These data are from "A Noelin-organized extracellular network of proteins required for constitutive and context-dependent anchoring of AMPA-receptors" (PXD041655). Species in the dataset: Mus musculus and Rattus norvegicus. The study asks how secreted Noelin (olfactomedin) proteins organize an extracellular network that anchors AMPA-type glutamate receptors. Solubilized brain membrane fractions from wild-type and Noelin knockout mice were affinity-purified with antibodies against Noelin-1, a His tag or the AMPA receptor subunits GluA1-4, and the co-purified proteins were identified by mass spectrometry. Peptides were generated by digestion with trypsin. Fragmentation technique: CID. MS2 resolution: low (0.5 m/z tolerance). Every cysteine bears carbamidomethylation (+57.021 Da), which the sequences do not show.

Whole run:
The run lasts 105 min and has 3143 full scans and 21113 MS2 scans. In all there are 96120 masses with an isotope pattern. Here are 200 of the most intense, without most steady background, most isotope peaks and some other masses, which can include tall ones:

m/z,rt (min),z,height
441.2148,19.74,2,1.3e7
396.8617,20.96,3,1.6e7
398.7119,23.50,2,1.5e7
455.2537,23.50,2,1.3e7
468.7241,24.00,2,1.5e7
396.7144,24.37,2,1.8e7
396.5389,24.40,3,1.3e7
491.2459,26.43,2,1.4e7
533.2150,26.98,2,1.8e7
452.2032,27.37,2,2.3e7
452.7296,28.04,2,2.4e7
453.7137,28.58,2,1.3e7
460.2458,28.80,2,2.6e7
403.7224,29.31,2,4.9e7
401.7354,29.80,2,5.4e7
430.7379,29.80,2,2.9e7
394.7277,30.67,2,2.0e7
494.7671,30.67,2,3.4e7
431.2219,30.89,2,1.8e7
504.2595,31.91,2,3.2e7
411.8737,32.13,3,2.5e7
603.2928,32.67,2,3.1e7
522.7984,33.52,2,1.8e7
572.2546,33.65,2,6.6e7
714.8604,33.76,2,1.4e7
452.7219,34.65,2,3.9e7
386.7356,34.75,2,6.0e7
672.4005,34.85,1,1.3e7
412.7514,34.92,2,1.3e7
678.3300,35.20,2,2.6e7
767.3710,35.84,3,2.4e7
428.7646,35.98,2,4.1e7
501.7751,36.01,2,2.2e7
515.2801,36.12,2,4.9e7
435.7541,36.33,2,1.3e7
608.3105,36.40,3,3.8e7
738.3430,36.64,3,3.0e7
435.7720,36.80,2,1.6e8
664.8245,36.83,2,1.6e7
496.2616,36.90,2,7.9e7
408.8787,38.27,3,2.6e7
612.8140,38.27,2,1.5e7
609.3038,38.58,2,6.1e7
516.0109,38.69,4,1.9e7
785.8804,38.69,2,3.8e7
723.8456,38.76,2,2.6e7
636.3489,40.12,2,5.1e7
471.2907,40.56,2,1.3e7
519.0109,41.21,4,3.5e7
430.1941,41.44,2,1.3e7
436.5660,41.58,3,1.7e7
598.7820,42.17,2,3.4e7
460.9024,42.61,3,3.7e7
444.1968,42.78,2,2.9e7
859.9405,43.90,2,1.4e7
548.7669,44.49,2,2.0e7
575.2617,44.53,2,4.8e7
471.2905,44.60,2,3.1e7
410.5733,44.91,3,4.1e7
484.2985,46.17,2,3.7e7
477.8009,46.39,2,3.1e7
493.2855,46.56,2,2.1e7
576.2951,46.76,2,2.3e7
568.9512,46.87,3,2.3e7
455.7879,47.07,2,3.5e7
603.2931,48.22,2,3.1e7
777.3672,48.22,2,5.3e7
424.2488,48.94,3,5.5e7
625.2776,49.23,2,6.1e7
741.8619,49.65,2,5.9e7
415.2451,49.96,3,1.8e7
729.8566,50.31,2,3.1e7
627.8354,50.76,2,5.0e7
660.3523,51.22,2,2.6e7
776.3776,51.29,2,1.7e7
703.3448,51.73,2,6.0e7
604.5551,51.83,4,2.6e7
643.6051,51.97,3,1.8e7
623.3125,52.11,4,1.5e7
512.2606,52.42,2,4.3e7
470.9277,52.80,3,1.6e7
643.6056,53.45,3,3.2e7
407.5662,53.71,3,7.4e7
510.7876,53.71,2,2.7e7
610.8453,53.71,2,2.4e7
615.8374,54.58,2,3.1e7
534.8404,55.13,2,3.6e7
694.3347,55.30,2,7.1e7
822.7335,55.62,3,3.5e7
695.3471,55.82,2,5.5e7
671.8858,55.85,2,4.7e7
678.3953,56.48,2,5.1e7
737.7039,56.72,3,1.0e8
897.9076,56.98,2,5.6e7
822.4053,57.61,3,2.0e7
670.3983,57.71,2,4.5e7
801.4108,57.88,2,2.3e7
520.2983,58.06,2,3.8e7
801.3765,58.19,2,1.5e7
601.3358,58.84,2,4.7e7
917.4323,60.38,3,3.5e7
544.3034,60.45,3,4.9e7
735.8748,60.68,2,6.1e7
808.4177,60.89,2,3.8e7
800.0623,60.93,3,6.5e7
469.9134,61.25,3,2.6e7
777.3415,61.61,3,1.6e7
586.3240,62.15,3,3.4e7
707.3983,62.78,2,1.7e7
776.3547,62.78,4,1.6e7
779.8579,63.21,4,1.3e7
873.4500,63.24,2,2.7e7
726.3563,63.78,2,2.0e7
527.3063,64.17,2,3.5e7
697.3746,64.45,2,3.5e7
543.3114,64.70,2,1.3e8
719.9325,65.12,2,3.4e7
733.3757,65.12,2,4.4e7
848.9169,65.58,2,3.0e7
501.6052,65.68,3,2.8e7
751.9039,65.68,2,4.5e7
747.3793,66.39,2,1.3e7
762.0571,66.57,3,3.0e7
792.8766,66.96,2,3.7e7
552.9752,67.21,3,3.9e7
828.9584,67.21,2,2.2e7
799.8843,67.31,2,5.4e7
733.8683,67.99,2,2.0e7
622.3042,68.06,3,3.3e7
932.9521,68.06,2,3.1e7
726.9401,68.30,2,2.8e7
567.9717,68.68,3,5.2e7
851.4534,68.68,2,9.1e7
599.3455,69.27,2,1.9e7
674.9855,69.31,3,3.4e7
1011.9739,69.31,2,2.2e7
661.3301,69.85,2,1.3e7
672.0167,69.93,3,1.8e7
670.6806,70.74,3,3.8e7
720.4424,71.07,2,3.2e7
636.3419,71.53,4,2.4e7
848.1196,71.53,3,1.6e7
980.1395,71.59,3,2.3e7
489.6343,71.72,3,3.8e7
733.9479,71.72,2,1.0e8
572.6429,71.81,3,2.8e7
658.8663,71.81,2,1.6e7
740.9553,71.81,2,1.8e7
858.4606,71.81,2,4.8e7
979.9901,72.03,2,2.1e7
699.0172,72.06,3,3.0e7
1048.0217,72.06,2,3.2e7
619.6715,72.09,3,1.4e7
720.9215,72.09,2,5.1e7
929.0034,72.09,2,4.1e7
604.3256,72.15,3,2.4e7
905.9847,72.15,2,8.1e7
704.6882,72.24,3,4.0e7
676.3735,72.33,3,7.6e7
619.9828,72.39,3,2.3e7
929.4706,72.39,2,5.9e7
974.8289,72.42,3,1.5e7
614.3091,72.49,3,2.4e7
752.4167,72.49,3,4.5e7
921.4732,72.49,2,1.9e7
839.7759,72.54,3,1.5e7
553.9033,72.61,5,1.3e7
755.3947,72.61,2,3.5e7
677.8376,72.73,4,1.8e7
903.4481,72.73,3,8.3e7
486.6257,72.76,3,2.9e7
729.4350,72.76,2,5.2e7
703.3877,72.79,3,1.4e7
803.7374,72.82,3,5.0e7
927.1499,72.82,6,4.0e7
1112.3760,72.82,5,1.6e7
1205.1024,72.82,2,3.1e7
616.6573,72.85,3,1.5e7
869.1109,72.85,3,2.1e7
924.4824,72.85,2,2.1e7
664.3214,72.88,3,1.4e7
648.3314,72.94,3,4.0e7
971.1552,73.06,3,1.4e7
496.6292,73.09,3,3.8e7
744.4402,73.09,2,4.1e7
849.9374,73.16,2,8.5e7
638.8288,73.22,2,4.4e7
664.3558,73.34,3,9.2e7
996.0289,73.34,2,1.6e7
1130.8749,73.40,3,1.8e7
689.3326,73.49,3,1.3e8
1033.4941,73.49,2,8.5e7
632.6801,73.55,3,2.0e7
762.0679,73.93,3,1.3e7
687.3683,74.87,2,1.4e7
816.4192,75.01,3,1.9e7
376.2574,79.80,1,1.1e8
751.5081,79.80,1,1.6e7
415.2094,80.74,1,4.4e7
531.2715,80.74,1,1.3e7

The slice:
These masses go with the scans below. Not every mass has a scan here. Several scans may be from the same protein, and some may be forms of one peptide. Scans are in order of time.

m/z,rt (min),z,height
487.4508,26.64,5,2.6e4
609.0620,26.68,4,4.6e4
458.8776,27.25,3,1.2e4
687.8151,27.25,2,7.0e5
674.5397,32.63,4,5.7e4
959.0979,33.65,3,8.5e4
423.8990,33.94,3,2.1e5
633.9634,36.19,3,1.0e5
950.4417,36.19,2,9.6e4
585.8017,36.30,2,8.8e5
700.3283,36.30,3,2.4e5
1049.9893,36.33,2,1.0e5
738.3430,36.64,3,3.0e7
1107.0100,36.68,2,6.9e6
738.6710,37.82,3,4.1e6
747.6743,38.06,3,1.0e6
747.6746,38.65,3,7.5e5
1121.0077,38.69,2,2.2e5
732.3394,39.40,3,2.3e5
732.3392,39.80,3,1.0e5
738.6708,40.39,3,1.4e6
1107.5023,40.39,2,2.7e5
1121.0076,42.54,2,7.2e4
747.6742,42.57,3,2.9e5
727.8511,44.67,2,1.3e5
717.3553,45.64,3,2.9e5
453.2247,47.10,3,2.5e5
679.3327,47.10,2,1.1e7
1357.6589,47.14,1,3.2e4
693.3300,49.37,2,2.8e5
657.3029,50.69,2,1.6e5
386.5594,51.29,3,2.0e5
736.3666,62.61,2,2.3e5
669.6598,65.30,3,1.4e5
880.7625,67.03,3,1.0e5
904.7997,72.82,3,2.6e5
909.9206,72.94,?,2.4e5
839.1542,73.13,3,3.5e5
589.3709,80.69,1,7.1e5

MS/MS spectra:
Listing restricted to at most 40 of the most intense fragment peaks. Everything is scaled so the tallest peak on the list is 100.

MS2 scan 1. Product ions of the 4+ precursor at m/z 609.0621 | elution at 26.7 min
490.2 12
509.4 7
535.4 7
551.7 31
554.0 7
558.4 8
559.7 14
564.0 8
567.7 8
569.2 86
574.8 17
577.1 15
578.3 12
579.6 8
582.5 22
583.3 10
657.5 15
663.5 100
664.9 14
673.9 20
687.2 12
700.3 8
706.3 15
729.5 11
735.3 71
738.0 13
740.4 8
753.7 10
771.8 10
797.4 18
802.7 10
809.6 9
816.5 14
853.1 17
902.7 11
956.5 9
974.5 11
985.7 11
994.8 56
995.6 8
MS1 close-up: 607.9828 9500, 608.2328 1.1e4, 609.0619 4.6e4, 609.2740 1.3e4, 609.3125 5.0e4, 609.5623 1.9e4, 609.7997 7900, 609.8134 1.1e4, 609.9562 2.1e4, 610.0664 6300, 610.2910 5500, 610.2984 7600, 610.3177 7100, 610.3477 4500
Candidate peptides: {"TESKPSVTEKEVSSKEEQSPVK": "99%"}
Identified fragments:
558.4 → y5
687.2 → y6
816.5 → y7
673.9 → y12++
738.0 → y13++
802.7 → y14++
853.1 → y15++
569.2 → y15+++
902.7 → y16++
994.8 → y18++
663.5 → y18+++
706.3 → y19+++
735.3 → y20+++
729.5 → b7
809.6 → b15++

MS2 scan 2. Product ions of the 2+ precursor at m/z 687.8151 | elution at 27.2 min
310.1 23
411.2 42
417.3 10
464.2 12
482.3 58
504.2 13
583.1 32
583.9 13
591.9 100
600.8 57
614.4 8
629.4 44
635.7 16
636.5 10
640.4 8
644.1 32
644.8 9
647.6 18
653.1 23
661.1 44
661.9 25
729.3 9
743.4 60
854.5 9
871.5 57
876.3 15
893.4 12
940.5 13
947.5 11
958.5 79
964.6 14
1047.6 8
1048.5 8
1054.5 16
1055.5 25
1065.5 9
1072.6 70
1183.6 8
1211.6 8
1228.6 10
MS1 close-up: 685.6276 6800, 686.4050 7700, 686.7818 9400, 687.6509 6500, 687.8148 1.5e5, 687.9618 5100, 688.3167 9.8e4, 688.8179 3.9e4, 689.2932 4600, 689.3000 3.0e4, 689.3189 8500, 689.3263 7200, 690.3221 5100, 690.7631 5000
Candidate peptides: {"SSQNSQNFATYK": "99%"}
Identified fragments:
310.1 → y2
411.2 → y3
482.3 → y4
629.4 → y5
743.4 → y6
871.5 → y7
958.5 → y8
1072.6 → y9
600.8 → y10++
644.8 → y11++
417.3 → b4
504.2 → b5
893.4 → b8
1065.5 → b10
1228.6 → b11
464.2 → y4-H2O
940.5 → y8-H2O
1054.5 → y9-H2O
1055.5 → y9-NH3
1183.6 → y10-NH3
591.9 → y10-H2O++
729.3 → b7-NH3
876.3 → b8-NH3
947.5 → b9-NH3
1211.6 → b11-NH3

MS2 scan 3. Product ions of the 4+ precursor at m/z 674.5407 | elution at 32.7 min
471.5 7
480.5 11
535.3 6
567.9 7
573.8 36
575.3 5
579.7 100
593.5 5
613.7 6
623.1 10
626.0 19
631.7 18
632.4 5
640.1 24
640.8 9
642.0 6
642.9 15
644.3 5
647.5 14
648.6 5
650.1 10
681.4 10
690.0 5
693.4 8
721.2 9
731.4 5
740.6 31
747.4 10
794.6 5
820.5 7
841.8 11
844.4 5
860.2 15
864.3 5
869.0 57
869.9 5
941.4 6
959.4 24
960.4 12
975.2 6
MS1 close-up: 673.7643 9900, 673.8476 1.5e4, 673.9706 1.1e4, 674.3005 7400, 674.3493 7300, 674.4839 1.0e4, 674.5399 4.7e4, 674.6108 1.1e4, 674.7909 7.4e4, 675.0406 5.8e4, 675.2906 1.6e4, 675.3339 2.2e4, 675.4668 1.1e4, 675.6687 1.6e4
Candidate peptides: {"DGPQHPDPDPCTQTSMHTSGSLSSR": "99%"}
Identified fragments:
693.4 → y7
794.6 → y8
626.0 → y12++
690.0 → y13++
740.6 → y14++
820.5 → y15++
869.0 → y16++
579.7 → y16+++
975.2 → y18++
721.2 → y20+++
535.3 → b5
632.4 → b6
747.4 → b7
844.4 → b8
959.4 → b9
480.5 → b9++
941.4 → b9-H2O
960.4 → b9 iso1

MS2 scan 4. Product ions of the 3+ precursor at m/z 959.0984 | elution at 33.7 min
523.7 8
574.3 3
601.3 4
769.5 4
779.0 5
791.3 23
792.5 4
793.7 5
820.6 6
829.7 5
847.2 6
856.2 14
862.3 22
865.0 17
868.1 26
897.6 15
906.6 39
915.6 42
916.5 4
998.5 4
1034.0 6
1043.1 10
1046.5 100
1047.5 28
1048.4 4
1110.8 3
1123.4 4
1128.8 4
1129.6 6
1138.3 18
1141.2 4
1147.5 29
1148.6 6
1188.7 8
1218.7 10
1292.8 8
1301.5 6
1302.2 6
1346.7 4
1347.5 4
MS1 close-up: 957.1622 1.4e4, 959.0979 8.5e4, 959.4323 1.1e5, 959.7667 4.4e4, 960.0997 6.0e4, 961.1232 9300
Candidate peptides: {"GSEPETPSEKVEGSN(+0.98)GAATPSAPVCGSGSK": "80%", "something unlisted": "20%"}
Identified fragments:
791.3 → y8
1046.5 → y11
523.7 → y11++
1147.5 → y12
574.3 → y12++
1218.7 → y13
1346.7 → y15
1138.3 → y24++
1188.7 → y25++
1301.5 → y27++
601.3 → b6
865.0 → b18++
915.6 → b19++
1043.1 → b22++
1141.2 → b24++
1123.4 → b11-H2O
906.6 → b19-H2O++
998.5 → b21-H2O++
1034.0 → b22-H2O++
856.2 → b18-H2O++ or b18-NH3++
862.3 → y9 or y27-H2O+++
868.1 → y19++ or y27+++
1292.8 → y27-H2O++ or b27++
792.5 → y8 iso1
1047.5 → y11 iso1
1148.6 → y12 iso1
1347.5 → y15 iso1

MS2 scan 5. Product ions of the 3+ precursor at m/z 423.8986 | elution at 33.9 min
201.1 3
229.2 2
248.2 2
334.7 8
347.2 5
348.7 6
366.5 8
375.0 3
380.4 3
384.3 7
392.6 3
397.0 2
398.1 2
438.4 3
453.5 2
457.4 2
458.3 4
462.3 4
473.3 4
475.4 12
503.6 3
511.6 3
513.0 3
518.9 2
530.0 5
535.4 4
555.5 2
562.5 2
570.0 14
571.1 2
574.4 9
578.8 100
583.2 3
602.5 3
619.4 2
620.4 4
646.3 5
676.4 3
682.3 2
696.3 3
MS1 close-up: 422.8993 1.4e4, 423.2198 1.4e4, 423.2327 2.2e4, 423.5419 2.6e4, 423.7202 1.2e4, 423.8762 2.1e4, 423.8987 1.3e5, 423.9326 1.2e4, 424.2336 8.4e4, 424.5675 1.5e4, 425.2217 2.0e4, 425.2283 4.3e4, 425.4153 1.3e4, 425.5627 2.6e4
Candidate peptides: {"NPQGAVEVKAEK": "98%"}
Identified fragments:
347.2 → y3
475.4 → y4
574.4 → y5
578.8 → y11++
696.3 → b7

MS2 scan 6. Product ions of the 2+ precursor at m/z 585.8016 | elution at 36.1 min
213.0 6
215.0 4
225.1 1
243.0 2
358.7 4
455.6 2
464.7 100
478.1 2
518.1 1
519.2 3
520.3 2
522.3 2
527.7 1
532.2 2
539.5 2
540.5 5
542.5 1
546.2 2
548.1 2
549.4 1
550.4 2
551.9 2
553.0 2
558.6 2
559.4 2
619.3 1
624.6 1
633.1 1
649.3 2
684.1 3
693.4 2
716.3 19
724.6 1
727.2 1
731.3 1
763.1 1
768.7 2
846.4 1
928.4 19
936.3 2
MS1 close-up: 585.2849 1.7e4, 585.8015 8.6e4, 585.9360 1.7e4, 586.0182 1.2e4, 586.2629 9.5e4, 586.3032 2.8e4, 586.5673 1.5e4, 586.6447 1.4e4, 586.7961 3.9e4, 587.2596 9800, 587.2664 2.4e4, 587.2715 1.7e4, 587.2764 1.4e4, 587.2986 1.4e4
Candidate peptides: {"EIPDPSSINAK": "80%", "something unlisted": "20%"}
Identified fragments:
716.3 → y7
358.7 → y7++
928.4 → y9
464.7 → y9++
243.0 → b2
455.6 → y9-H2O++
215.0 → a2

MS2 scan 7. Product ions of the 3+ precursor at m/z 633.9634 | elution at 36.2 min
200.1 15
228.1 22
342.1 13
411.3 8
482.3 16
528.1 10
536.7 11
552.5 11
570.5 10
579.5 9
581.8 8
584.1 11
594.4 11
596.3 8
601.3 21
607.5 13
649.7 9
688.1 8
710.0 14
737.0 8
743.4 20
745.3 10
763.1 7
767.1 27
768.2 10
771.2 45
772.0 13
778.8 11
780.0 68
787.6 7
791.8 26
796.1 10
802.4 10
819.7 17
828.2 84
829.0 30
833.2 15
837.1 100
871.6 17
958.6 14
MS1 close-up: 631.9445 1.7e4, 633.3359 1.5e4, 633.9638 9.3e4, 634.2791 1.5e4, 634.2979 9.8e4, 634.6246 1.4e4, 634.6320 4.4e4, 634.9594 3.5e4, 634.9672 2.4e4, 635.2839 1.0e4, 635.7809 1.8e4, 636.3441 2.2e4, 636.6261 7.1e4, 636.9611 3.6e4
Against scan 2, the neutral mass is about 525.25 Da heavier. Recurring here: that scan's y3, y4, y6, y7 and y8.
Candidate peptides: {"NINPSSSQNSQNFATYK": "99%"}
Identified fragments:
411.3 → y3
482.3 → y4
743.4 → y6
871.6 → y7
958.6 → y8
536.7 → y9++
688.1 → y12++
780.0 → y14++
837.1 → y15++
228.1 → b2
342.1 → b3
579.5 → b11++
710.0 → b13++
745.3 → b14++
796.1 → b15++
596.3 → b6-NH3
570.5 → b11-H2O++
200.1 → a2
828.2 → b8 or y15-H2O++

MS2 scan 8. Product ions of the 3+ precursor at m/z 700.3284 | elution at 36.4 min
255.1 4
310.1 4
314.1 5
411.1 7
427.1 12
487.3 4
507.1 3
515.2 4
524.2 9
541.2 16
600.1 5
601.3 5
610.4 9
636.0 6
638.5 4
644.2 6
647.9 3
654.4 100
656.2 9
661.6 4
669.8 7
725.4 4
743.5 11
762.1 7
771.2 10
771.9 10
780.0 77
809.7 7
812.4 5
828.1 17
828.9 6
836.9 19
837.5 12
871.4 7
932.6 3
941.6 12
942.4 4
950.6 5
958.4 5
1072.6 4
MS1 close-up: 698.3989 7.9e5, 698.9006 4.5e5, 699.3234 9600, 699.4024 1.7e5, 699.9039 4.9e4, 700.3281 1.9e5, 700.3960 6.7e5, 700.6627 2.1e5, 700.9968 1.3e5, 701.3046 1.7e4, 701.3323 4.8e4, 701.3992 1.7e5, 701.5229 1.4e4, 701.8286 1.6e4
Against scan 7, this peptide measures about 199.10 Da heavier. Shared peaks include that scan's y3, y6, y7, y8, y14++ and y15++. Moved by the same mass: that scan's b2 to 427.1 (b4 here), b3 to 541.2 (b5 here).
Candidate peptides: {"AQNINPSSSQNSQNFATYK": "99%"}
Identified fragments:
310.1 → y2
411.1 → y3
743.5 → y6
871.4 → y7
958.4 → y8
1072.6 → y9
644.2 → y11++
780.0 → y14++
836.9 → y15++
950.6 → y17++
314.1 → b3
427.1 → b4
541.2 → b5
812.4 → b8
828.1 → y15-H2O++
941.6 → y17-H2O++
524.2 → b5-NH3
669.8 → b13-H2O++
610.4 → a6

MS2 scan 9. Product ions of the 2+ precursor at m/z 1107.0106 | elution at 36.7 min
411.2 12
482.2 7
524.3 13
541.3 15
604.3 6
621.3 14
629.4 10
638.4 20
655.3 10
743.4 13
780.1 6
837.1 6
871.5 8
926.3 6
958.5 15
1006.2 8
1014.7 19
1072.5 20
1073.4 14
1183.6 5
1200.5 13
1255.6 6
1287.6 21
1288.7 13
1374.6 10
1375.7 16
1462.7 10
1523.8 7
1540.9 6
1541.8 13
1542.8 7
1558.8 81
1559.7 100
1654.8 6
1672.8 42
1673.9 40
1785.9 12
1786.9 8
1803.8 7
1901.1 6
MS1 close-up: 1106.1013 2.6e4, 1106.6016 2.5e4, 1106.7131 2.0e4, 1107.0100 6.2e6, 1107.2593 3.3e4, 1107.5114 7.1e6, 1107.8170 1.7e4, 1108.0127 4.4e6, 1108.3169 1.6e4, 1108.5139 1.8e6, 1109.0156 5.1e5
Compared with scan 8, the neutral mass is about 114.04 Da heavier. Shared peaks include scan 8's y3, y6, y7, y8, y9, y14++ and y15++. Shifted by that mass: that scan's b4 to 541.3 (b5 here), b5 to 655.3 (b6 here), b8 to 926.3 (b9 here).
Candidate peptides: {"NAQNINPSSSQNSQNFATYK": "99%"}
Identified fragments:
411.2 → y3
482.2 → y4
629.4 → y5
743.4 → y6
871.5 → y7
958.5 → y8
1072.5 → y9
1200.5 → y10
1287.6 → y11
1374.6 → y12
1558.8 → y14
780.1 → y14++
1672.8 → y15
837.1 → y15++
1785.9 → y16
1014.7 → y18++
541.3 → b5
655.3 → b6
926.3 → b9
1255.6 → b12
1183.6 → y10-NH3
1540.9 → y14-H2O
1654.8 → y15-H2O
524.3 → b5-NH3
638.4 → b6-NH3
1073.4 → y9 iso1
1288.7 → y11 iso1
1673.9 → y15 iso1
1786.9 → y16 iso1

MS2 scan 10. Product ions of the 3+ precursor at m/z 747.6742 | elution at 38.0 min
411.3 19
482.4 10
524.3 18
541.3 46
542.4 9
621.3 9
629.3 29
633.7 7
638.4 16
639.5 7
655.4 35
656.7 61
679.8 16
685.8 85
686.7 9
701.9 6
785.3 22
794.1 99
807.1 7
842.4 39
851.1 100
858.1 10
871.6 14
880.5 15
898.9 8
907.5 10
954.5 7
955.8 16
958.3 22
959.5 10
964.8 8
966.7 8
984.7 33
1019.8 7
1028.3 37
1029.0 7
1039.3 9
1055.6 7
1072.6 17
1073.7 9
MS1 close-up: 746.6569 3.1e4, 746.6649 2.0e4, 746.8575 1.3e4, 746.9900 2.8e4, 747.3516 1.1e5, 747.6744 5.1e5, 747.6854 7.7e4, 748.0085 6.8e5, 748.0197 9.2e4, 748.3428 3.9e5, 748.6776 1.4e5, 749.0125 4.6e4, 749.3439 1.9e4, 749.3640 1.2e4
Candidate peptides: {"NAQNINPSS(+27.99)SQNSQNFATYK": "40%", "NAQNINPSSS(+27.99)QNSQNFATYK": "25%", "NAQNINPS(+27.99)SSQNSQNFATYK": "20%"}
Identified fragments (top candidate):
411.3 → y3
482.4 → y4
629.3 → y5
1072.6 → y9
701.9 → y12++
794.1 → y14++
851.1 → y15++
907.5 → y16++
964.8 → y17++
1028.3 → y18++
541.3 → b5
655.4 → b6
954.5 → b9
685.8 → b13++
807.1 → b15++
880.5 → b16++
966.7 → b18++
524.3 → b5-NH3
638.4 → b6-NH3
1039.3 → b19-H2O++
871.6 → y7 or b16-H2O++
542.4 → b5 iso1
639.5 → b6-NH3 iso1
1073.7 → y9 iso1

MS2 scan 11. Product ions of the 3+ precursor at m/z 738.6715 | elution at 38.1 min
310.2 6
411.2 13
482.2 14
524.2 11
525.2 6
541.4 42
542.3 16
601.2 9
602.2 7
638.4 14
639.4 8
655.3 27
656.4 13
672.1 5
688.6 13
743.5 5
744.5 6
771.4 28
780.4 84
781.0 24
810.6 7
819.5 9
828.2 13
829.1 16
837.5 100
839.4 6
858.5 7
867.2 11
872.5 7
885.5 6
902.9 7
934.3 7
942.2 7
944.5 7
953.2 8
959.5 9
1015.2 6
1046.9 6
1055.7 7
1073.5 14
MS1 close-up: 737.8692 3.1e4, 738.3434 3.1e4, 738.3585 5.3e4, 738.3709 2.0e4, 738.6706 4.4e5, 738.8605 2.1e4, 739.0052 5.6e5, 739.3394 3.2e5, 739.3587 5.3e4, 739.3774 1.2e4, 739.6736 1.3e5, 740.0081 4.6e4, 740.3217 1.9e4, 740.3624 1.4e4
Compared with scan 9, this peptide measures about 0.99 Da heavier. The peaks in common include that scan's b5, b6, y3, y4, y14++, y15++ and y18++.
Candidate peptides: {"NAQNINPSSSQNSQN(+0.98)FATYK": "70%", "NAQNINPSSSQNSQ(+0.98)NFATYK": "20%"}
Identified fragments (top candidate):
310.2 → y2
411.2 → y3
482.2 → y4
744.5 → y6
872.5 → y7
959.5 → y8
1073.5 → y9
601.2 → y10++
688.6 → y12++
780.4 → y14++
837.5 → y15++
1015.2 → y18++
541.4 → b5
655.3 → b6
839.4 → b8
672.1 → b13++
867.2 → b16++
953.2 → b18++
771.4 → y14-H2O++
524.2 → b5-NH3
638.4 → b6-NH3
542.3 → b5 iso1
656.4 → b6 iso1

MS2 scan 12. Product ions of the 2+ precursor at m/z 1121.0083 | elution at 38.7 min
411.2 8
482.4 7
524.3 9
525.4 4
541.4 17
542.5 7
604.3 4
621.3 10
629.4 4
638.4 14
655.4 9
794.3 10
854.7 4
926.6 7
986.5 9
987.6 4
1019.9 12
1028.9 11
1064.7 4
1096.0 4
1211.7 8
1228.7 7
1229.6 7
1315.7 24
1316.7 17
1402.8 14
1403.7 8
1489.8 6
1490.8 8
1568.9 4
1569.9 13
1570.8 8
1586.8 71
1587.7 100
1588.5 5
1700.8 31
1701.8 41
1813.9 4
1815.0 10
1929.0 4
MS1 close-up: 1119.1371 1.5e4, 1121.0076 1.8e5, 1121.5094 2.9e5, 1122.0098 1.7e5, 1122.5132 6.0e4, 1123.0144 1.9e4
Against scan 9, this peptide measures about 28.00 Da heavier. Recurring here: scan 9's b5, b6, b9, y4 and y5. Moved by the same mass: that scan's y8 to 986.5, y10 to 1228.7, y11 to 1315.7, y12 to 1402.8, y14 to 1586.8.
Candidate peptides: {"NAQNINPSSSQNS(+27.99)QNFATYK": "85%", "something unlisted": "15%"}
Identified fragments:
482.4 → y4
629.4 → y5
986.5 → y8
1228.7 → y10
1315.7 → y11
1402.8 → y12
1489.8 → y13
1586.8 → y14
794.3 → y14++
1700.8 → y15
1028.9 → y18++
541.4 → b5
655.4 → b6
926.6 → b9
1568.9 → y14-H2O
524.3 → b5-NH3
638.4 → b6-NH3
411.2 → b4-NH3 or y3
525.4 → b5-NH3 iso1
542.5 → b5 iso1
987.6 → y8 iso1
1229.6 → y10 iso1
1316.7 → y11 iso1
1403.7 → y12 iso1

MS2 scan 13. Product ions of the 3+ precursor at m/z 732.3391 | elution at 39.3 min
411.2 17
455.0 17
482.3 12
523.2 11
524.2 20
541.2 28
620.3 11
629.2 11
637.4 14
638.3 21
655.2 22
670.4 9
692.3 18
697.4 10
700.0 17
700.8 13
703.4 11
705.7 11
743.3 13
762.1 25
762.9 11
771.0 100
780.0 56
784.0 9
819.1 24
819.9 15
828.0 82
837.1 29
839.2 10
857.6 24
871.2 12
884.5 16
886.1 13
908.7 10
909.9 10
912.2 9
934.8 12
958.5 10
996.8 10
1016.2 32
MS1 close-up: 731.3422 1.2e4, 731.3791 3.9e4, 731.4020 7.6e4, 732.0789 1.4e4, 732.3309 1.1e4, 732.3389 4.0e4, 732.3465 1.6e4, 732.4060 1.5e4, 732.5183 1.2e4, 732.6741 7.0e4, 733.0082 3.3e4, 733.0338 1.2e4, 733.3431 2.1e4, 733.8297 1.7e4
Candidate peptides: {"NAQNINPSS(-18.01)SQNSQNFATYK": "30%", "NAQNINPSSS(-18.01)QNSQNFATYK": "25%", "NAQNINPS(-18.01)SSQNSQNFATYK": "25%", "NAQNINPSSSQNS(-18.01)QNFATYK": "5%", "something unlisted": "15%"}
Identified fragments (top candidate):
411.2 → y3
482.3 → y4
629.2 → y5
743.3 → y6
958.5 → y8
771.0 → y14++
828.0 → y15++
884.5 → y16++
541.2 → b5
655.2 → b6
784.0 → b15++
857.6 → b16++
523.2 → b5-H2O
524.2 → b5-NH3
638.3 → b6-NH3
1016.2 → b19-H2O++

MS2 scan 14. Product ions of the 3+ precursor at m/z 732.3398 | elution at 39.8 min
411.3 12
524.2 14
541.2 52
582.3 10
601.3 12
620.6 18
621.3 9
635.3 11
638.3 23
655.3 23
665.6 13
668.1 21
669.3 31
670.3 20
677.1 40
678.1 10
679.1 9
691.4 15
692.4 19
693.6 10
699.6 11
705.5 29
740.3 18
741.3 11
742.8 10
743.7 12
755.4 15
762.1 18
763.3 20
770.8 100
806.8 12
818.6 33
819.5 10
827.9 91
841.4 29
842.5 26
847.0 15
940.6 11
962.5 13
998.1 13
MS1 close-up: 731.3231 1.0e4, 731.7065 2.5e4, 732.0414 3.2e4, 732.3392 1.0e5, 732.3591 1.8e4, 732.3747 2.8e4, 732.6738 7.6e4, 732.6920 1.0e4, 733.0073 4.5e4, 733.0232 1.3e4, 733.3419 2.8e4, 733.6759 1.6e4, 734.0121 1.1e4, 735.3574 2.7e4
Candidate peptides: {"NAQNINPSSSQNS(-18.01)QNFATYK": "20%", "NAQNINPSSS(-18.01)QNSQNFATYK": "10%", "NAQNINPSSSQNSQNFAT(-18.01)YK": "5%", "something unlisted": "65%"}
Identified fragments (top candidate):
411.3 → y3
940.6 → y8
635.3 → y11++
770.8 → y14++
827.9 → y15++
541.2 → b5
655.3 → b6
524.2 → b5-NH3
638.3 → b6-NH3

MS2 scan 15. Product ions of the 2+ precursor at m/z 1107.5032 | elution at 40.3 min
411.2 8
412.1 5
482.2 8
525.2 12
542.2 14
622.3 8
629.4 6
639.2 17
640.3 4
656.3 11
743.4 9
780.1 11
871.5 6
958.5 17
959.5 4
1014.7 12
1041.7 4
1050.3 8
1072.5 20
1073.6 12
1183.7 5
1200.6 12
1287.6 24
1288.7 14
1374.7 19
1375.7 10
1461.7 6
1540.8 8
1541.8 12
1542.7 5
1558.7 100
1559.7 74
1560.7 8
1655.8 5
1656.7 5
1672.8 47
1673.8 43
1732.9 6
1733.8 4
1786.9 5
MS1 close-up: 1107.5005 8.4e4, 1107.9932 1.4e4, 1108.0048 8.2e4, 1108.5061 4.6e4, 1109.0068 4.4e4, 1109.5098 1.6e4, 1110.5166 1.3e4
Candidate peptides: {"N(+0.98)AQNINPSSSQNSQNFATYK": "40%", "NAQ(+0.98)NINPSSSQNSQNFATYK": "35%", "NAQN(+0.98)INPSSSQNSQNFATYK": "15%"}
Identified fragments (top candidate):
482.2 → y4
629.4 → y5
743.4 → y6
871.5 → y7
958.5 → y8
1072.5 → y9
1200.6 → y10
1287.6 → y11
1374.7 → y12
1461.7 → y13
1558.7 → y14
780.1 → y14++
1672.8 → y15
1014.7 → y18++
1050.3 → y19++
542.2 → b5
656.3 → b6
1732.9 → b16
1183.7 → y10-NH3
1540.8 → y14-H2O
1655.8 → y15-NH3
525.2 → b5-NH3
639.2 → b6-NH3
1786.9 → b17-NH3
411.2 → y3 or b4-H2O
640.3 → b6-NH3 iso1
959.5 → y8 iso1
1073.6 → y9 iso1
1288.7 → y11 iso1
1375.7 → y12 iso1
1559.7 → y14 iso1
1656.7 → y15-NH3 iso1
1673.8 → y15 iso1
1733.8 → b16 iso1

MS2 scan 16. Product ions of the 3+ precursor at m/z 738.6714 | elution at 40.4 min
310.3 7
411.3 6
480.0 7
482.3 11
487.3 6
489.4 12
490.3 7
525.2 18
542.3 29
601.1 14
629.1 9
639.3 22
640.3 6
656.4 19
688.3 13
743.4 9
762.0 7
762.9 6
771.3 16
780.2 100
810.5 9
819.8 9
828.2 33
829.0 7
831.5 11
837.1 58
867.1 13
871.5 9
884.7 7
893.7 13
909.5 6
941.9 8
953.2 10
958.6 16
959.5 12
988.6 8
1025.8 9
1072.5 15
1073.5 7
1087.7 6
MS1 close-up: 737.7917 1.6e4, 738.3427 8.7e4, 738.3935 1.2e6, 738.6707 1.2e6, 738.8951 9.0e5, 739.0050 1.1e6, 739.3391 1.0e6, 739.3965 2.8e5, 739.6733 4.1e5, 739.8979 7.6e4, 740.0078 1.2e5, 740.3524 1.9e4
Against scan 9, this peptide measures about 0.99 Da heavier. The peaks in common include scan 9's y3, y4, y6, y7, y8, y9, y14++ and y15++.
Candidate peptides: {"N(+0.98)AQNINPSSSQNSQNFATYK": "60%", "NAQN(+0.98)INPSSSQNSQNFATYK": "20%", "NAQ(+0.98)NINPSSSQNSQNFATYK": "15%"}
Identified fragments (top candidate):
310.3 → y2
411.3 → y3
482.3 → y4
743.4 → y6
871.5 → y7
958.6 → y8
480.0 → y8++
1072.5 → y9
601.1 → y10++
688.3 → y12++
780.2 → y14++
837.1 → y15++
542.3 → b5
656.4 → b6
629.1 → b12++
867.1 → b16++
953.2 → b18++
525.2 → b5-NH3
639.3 → b6-NH3
909.5 → b9-H2O
893.7 → y16++ or b17-H2O++
640.3 → b6-NH3 iso1
959.5 → y8 iso1
1073.5 → y9 iso1

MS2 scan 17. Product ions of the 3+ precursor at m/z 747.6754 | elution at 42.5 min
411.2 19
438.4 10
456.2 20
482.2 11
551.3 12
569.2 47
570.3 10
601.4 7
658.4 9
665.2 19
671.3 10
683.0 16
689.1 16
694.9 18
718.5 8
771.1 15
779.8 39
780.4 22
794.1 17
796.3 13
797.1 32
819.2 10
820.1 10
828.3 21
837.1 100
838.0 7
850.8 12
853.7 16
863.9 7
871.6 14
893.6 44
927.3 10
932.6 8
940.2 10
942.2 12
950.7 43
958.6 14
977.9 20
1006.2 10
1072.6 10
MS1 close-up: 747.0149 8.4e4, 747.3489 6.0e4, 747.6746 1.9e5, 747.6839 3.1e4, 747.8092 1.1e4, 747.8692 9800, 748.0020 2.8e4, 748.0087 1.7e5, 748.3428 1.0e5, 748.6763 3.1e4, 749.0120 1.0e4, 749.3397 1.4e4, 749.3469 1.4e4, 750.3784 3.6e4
Against scan 9, this peptide measures about 28.00 Da heavier. Shared peaks include scan 9's y3, y4, y8, y9, y14++ and y15++. Shifted by that mass: scan 9's b5 to 569.2.
Candidate peptides: {"(+27.99)-NAQNINPSSSQNSQNFATYK": "85%", "something unlisted": "15%"}
Identified fragments:
411.2 → y3
482.2 → y4
958.6 → y8
1072.6 → y9
779.8 → y14++
837.1 → y15++
893.6 → y16++
950.7 → y17++
456.2 → b4
569.2 → b5
780.4 → b7
551.3 → b5-H2O
665.2 → b6-H2O
871.6 → y7 or b16-H2O++
570.3 → b5 iso1

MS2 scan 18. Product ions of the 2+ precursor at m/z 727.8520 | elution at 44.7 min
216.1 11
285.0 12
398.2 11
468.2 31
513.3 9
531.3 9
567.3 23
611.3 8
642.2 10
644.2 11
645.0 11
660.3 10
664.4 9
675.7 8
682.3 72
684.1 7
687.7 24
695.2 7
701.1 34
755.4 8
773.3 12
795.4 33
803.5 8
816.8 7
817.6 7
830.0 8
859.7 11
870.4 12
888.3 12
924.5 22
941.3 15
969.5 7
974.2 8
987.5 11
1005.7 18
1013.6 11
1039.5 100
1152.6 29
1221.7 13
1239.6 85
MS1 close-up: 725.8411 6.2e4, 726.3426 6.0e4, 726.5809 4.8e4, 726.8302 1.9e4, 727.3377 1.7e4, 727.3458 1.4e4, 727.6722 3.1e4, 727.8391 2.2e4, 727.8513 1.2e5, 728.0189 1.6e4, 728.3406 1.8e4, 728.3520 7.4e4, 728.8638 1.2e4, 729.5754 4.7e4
Candidate peptides: {"SQSIDEIDVGTYK": "99%"}
Identified fragments:
468.2 → y4
567.3 → y5
682.3 → y6
795.4 → y7
924.5 → y8
1039.5 → y9
1152.6 → y10
1239.6 → y11
684.1 → y12++
216.1 → b2
531.3 → b5
660.3 → b6
773.3 → b7
888.3 → b8
987.5 → b9
1221.7 → y11-H2O
611.3 → y11-H2O++
285.0 → b3-H2O
398.2 → b4-H2O
513.3 → b5-H2O
642.2 → b6-H2O
755.4 → b7-H2O
870.4 → b8-H2O
969.5 → b9-H2O

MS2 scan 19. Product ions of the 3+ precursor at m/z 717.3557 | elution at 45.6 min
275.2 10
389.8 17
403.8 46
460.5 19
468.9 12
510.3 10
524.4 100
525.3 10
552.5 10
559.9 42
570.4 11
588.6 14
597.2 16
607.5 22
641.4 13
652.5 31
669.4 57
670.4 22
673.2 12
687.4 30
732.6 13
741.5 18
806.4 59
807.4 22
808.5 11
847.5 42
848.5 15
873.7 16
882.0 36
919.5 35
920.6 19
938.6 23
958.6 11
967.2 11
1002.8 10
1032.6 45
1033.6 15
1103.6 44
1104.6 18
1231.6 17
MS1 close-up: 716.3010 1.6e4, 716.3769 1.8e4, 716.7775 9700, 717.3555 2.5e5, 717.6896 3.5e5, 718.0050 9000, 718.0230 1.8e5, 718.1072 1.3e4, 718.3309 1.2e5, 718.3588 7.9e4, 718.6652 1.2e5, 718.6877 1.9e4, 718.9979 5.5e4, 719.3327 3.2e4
Candidate peptides: no peptide assigned

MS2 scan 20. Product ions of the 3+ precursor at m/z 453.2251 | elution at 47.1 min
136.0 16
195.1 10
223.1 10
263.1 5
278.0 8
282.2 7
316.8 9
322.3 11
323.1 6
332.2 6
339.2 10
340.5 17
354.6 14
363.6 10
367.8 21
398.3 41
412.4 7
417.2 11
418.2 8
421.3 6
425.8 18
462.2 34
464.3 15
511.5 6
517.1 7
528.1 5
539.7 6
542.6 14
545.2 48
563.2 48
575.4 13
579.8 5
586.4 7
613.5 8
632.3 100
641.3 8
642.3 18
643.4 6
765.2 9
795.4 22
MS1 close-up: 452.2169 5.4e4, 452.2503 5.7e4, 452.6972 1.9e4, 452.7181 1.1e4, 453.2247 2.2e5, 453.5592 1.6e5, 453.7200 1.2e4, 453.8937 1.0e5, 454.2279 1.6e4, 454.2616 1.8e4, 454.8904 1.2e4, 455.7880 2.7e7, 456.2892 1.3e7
Candidate peptides: {"EGYNVYGIESVK": "99%"}
Identified fragments:
462.2 → y4
575.4 → y5
632.3 → y6
316.8 → y6++
795.4 → y7
398.3 → y7++
586.4 → y10++
464.3 → b4
563.2 → b5
363.6 → b6++
332.2 → b3-H2O
545.2 → b5-H2O
354.6 → b6-H2O++
136.0 → imm. Y

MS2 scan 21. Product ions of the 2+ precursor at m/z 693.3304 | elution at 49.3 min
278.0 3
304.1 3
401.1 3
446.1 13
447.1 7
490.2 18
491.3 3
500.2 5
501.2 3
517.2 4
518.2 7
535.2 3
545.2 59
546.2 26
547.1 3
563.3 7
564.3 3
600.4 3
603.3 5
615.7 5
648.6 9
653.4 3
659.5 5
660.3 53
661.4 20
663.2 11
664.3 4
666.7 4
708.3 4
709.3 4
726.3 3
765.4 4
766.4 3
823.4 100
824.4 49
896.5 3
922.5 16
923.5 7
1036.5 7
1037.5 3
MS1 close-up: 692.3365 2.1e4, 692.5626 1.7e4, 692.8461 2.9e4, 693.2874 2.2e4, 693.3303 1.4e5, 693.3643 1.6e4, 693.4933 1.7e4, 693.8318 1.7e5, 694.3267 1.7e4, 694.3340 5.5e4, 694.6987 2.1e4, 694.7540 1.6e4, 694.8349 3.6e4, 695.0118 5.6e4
Relative to scan 20, the neutral mass is about 27.99 Da heavier. Shared peaks include that scan's b5. Shifted by that mass, divided by the ion's charge: that scan's y4 to 490.2, y5 to 603.3, y6 to 660.3, y7 to 823.4, y10++ to 600.4.
Candidate peptides: {"EGYNVYGIES(+27.99)VK": "85%", "something unlisted": "15%"}
Identified fragments:
490.2 → y4
603.3 → y5
660.3 → y6
823.4 → y7
922.5 → y8
1036.5 → y9
600.4 → y10++
563.3 → b5
726.3 → b6
896.5 → b8
446.1 → b4-H2O
545.2 → b5-H2O
708.3 → b6-H2O
765.4 → b7-H2O
535.2 → a5
491.3 → y4 iso1
564.3 → b5 iso1
661.4 → y6 iso1
824.4 → y7 iso1
923.5 → y8 iso1
1037.5 → y9 iso1

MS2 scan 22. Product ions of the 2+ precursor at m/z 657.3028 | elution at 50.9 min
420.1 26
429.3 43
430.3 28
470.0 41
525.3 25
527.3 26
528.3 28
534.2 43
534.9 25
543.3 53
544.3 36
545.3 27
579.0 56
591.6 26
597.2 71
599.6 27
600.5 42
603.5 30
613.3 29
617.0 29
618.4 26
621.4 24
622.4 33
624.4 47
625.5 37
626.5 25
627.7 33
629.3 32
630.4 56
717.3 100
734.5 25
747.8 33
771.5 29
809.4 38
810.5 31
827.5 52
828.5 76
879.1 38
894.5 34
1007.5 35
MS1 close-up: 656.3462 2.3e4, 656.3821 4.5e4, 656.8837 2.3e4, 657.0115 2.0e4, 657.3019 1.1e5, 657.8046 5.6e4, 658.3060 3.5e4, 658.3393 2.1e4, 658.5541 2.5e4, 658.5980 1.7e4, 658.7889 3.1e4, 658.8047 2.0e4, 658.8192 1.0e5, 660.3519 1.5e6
Candidate peptides: unassigned

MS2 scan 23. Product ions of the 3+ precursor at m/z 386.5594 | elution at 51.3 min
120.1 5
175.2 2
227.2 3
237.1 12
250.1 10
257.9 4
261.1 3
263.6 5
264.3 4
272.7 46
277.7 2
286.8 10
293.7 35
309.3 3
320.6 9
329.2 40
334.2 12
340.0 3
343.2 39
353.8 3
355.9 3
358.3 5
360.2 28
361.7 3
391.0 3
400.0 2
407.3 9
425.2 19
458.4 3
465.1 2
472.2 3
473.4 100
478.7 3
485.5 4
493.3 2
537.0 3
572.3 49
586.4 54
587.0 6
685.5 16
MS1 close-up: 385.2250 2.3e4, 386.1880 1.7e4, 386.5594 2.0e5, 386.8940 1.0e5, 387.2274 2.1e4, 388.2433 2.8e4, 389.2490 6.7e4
Candidate peptides: {"SHSIFLINVK": "80%", "KGTEGVLGLQR": "15%"}
Identified fragments (top candidate):
360.2 → y3
473.4 → y4
237.1 → y4++
586.4 → y5
293.7 → y5++
425.2 → b4
572.3 → b5
286.8 → b5++
685.5 → b6
343.2 → b6++
400.0 → b7++
334.2 → b6-H2O++
120.1 → imm. F

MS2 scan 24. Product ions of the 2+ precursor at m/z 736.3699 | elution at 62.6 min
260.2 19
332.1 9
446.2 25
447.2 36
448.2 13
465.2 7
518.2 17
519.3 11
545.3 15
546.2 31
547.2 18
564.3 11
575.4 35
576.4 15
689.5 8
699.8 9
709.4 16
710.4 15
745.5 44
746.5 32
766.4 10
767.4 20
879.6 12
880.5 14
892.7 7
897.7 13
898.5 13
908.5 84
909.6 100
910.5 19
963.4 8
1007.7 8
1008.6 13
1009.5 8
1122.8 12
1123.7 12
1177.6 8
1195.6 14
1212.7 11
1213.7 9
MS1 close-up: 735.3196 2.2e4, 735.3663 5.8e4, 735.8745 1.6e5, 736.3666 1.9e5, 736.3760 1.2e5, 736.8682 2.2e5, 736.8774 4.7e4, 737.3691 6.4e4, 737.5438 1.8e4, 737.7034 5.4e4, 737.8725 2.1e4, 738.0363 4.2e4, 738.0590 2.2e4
Candidate peptides: {"EGYN(+0.98)VYGIESVKI": "98%"}
Identified fragments:
260.2 → y2
446.2 → y4
575.4 → y5
745.5 → y7
908.5 → y8
1007.7 → y9
465.2 → b4
564.3 → b5
1212.7 → b11
332.1 → b3-H2O
447.2 → b4-H2O
546.2 → b5-H2O
880.5 → b8-NH3
1195.6 → b11-NH3
576.4 → y5 iso1
1213.7 → b11 iso1

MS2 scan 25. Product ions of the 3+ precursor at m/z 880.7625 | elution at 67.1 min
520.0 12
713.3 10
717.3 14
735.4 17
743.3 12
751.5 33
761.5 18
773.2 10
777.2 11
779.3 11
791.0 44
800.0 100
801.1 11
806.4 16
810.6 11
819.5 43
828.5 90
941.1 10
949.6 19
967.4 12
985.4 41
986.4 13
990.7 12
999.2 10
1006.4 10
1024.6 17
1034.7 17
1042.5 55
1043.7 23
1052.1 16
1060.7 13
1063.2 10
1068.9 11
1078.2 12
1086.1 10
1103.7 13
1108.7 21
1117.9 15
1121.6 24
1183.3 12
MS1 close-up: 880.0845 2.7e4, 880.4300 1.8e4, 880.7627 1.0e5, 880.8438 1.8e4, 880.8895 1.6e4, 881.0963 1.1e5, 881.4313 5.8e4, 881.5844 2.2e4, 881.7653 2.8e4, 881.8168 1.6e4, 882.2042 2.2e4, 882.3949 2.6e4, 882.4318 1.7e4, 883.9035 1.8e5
Candidate peptides: {"LTGDVEQELGPPPSVDEAANTLMTR": "90%"}
Identified fragments:
735.4 → y6
806.4 → y7
1006.4 → y9
751.5 → y14++
800.0 → y15++
828.5 → y16++
949.6 → y18++
1078.2 → y20++
743.3 → b7
985.4 → b9
1042.5 → b10
1183.3 → b23++
791.0 → y15-H2O++
819.5 → y16-H2O++
967.4 → b9-H2O
1024.6 → b10-H2O
1052.1 → b21-H2O++
1108.7 → b22-H2O++
1121.6 → y10 or b11-H2O
986.4 → b9 iso1

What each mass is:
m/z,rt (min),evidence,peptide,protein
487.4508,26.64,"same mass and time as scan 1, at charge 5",TESKPSVTEKEVSSKEEQSPVK,Map1b
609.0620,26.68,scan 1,TESKPSVTEKEVSSKEEQSPVK,Map1b
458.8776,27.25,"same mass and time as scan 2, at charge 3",SSQNSQNFATYK,Gria2
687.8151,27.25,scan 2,SSQNSQNFATYK,Gria2
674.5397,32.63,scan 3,DGPQHPDPDPCTQTSMHTSGSLSSR,Gramd1a
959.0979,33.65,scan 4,GSEPETPSEKVEGSN(+0.98)GAATPSAPVCGSGSK (uncertain),"Srcin1, if the peptide is right"
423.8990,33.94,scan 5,NPQGAVEVKAEK,Lrrc7
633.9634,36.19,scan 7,NINPSSSQNSQNFATYK,Gria2
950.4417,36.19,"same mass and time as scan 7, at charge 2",NINPSSSQNSQNFATYK,Gria2
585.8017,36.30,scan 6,EIPDPSSINAK (uncertain),"Atp2b2, if the peptide is right"
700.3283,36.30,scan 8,AQNINPSSSQNSQNFATYK,Gria2
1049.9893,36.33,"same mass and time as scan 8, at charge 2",AQNINPSSSQNSQNFATYK,Gria2
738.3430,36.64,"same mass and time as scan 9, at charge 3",NAQNINPSSSQNSQNFATYK,Gria2
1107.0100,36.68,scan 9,NAQNINPSSSQNSQNFATYK,Gria2
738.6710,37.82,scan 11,NAQNINPSSSQNSQN(+0.98)FATYK (site uncertain),Gria2
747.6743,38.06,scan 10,NAQNINPSS(+27.99)SQNSQNFATYK (site uncertain),Gria2
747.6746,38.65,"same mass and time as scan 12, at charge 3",NAQNINPSSSQNS(+27.99)QNFATYK,Gria2
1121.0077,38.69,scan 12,NAQNINPSSSQNS(+27.99)QNFATYK,Gria2
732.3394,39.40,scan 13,NAQNINPSS(-18.01)SQNSQNFATYK (site uncertain),Gria2
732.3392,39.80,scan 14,NAQNINPSSSQNS(-18.01)QNFATYK (only a guess),"Gria2, if the peptide is right"
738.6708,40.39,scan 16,N(+0.98)AQNINPSSSQNSQNFATYK (site uncertain),Gria2
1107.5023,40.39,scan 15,N(+0.98)AQNINPSSSQNSQNFATYK (site uncertain),Gria2
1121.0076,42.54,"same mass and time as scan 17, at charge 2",(+27.99)-NAQNINPSSSQNSQNFATYK,Gria2
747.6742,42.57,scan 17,(+27.99)-NAQNINPSSSQNSQNFATYK,Gria2
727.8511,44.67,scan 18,SQSIDEIDVGTYK,Lrrc7
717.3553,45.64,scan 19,unknown,-
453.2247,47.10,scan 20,EGYNVYGIESVK,Gria2
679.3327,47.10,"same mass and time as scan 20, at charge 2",EGYNVYGIESVK,Gria2
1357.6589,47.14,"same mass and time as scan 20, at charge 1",EGYNVYGIESVK,Gria2
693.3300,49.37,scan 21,EGYNVYGIES(+27.99)VK,Gria2
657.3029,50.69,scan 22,unknown,-
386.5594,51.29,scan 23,SHSIFLINVK (uncertain),-
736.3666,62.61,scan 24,EGYN(+0.98)VYGIESVKI,Gria2
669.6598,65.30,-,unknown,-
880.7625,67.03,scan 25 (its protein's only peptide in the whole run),LTGDVEQELGPPPSVDEAANTLMTR,Tanc2 (rests on one peptide)
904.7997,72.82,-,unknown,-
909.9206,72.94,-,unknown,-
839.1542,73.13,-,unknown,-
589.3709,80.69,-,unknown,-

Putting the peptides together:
- Scans 2, 7, 8, 9, 10, 11, 12, 13, 15, 16, 17, 20, 21 and 24: 6 peptides of Glutamate receptor 2 (Gria2, P23819). These scans cover residues 851-883 of its 883 residues. Scan 14 may belong here too.
- Scans 5 and 18: 2 peptides of Leucine-rich repeat-containing protein 7 (Lrrc7, Q80TE7). These scans cover residues 947-959 and 1035-1046 of its 1490 residues.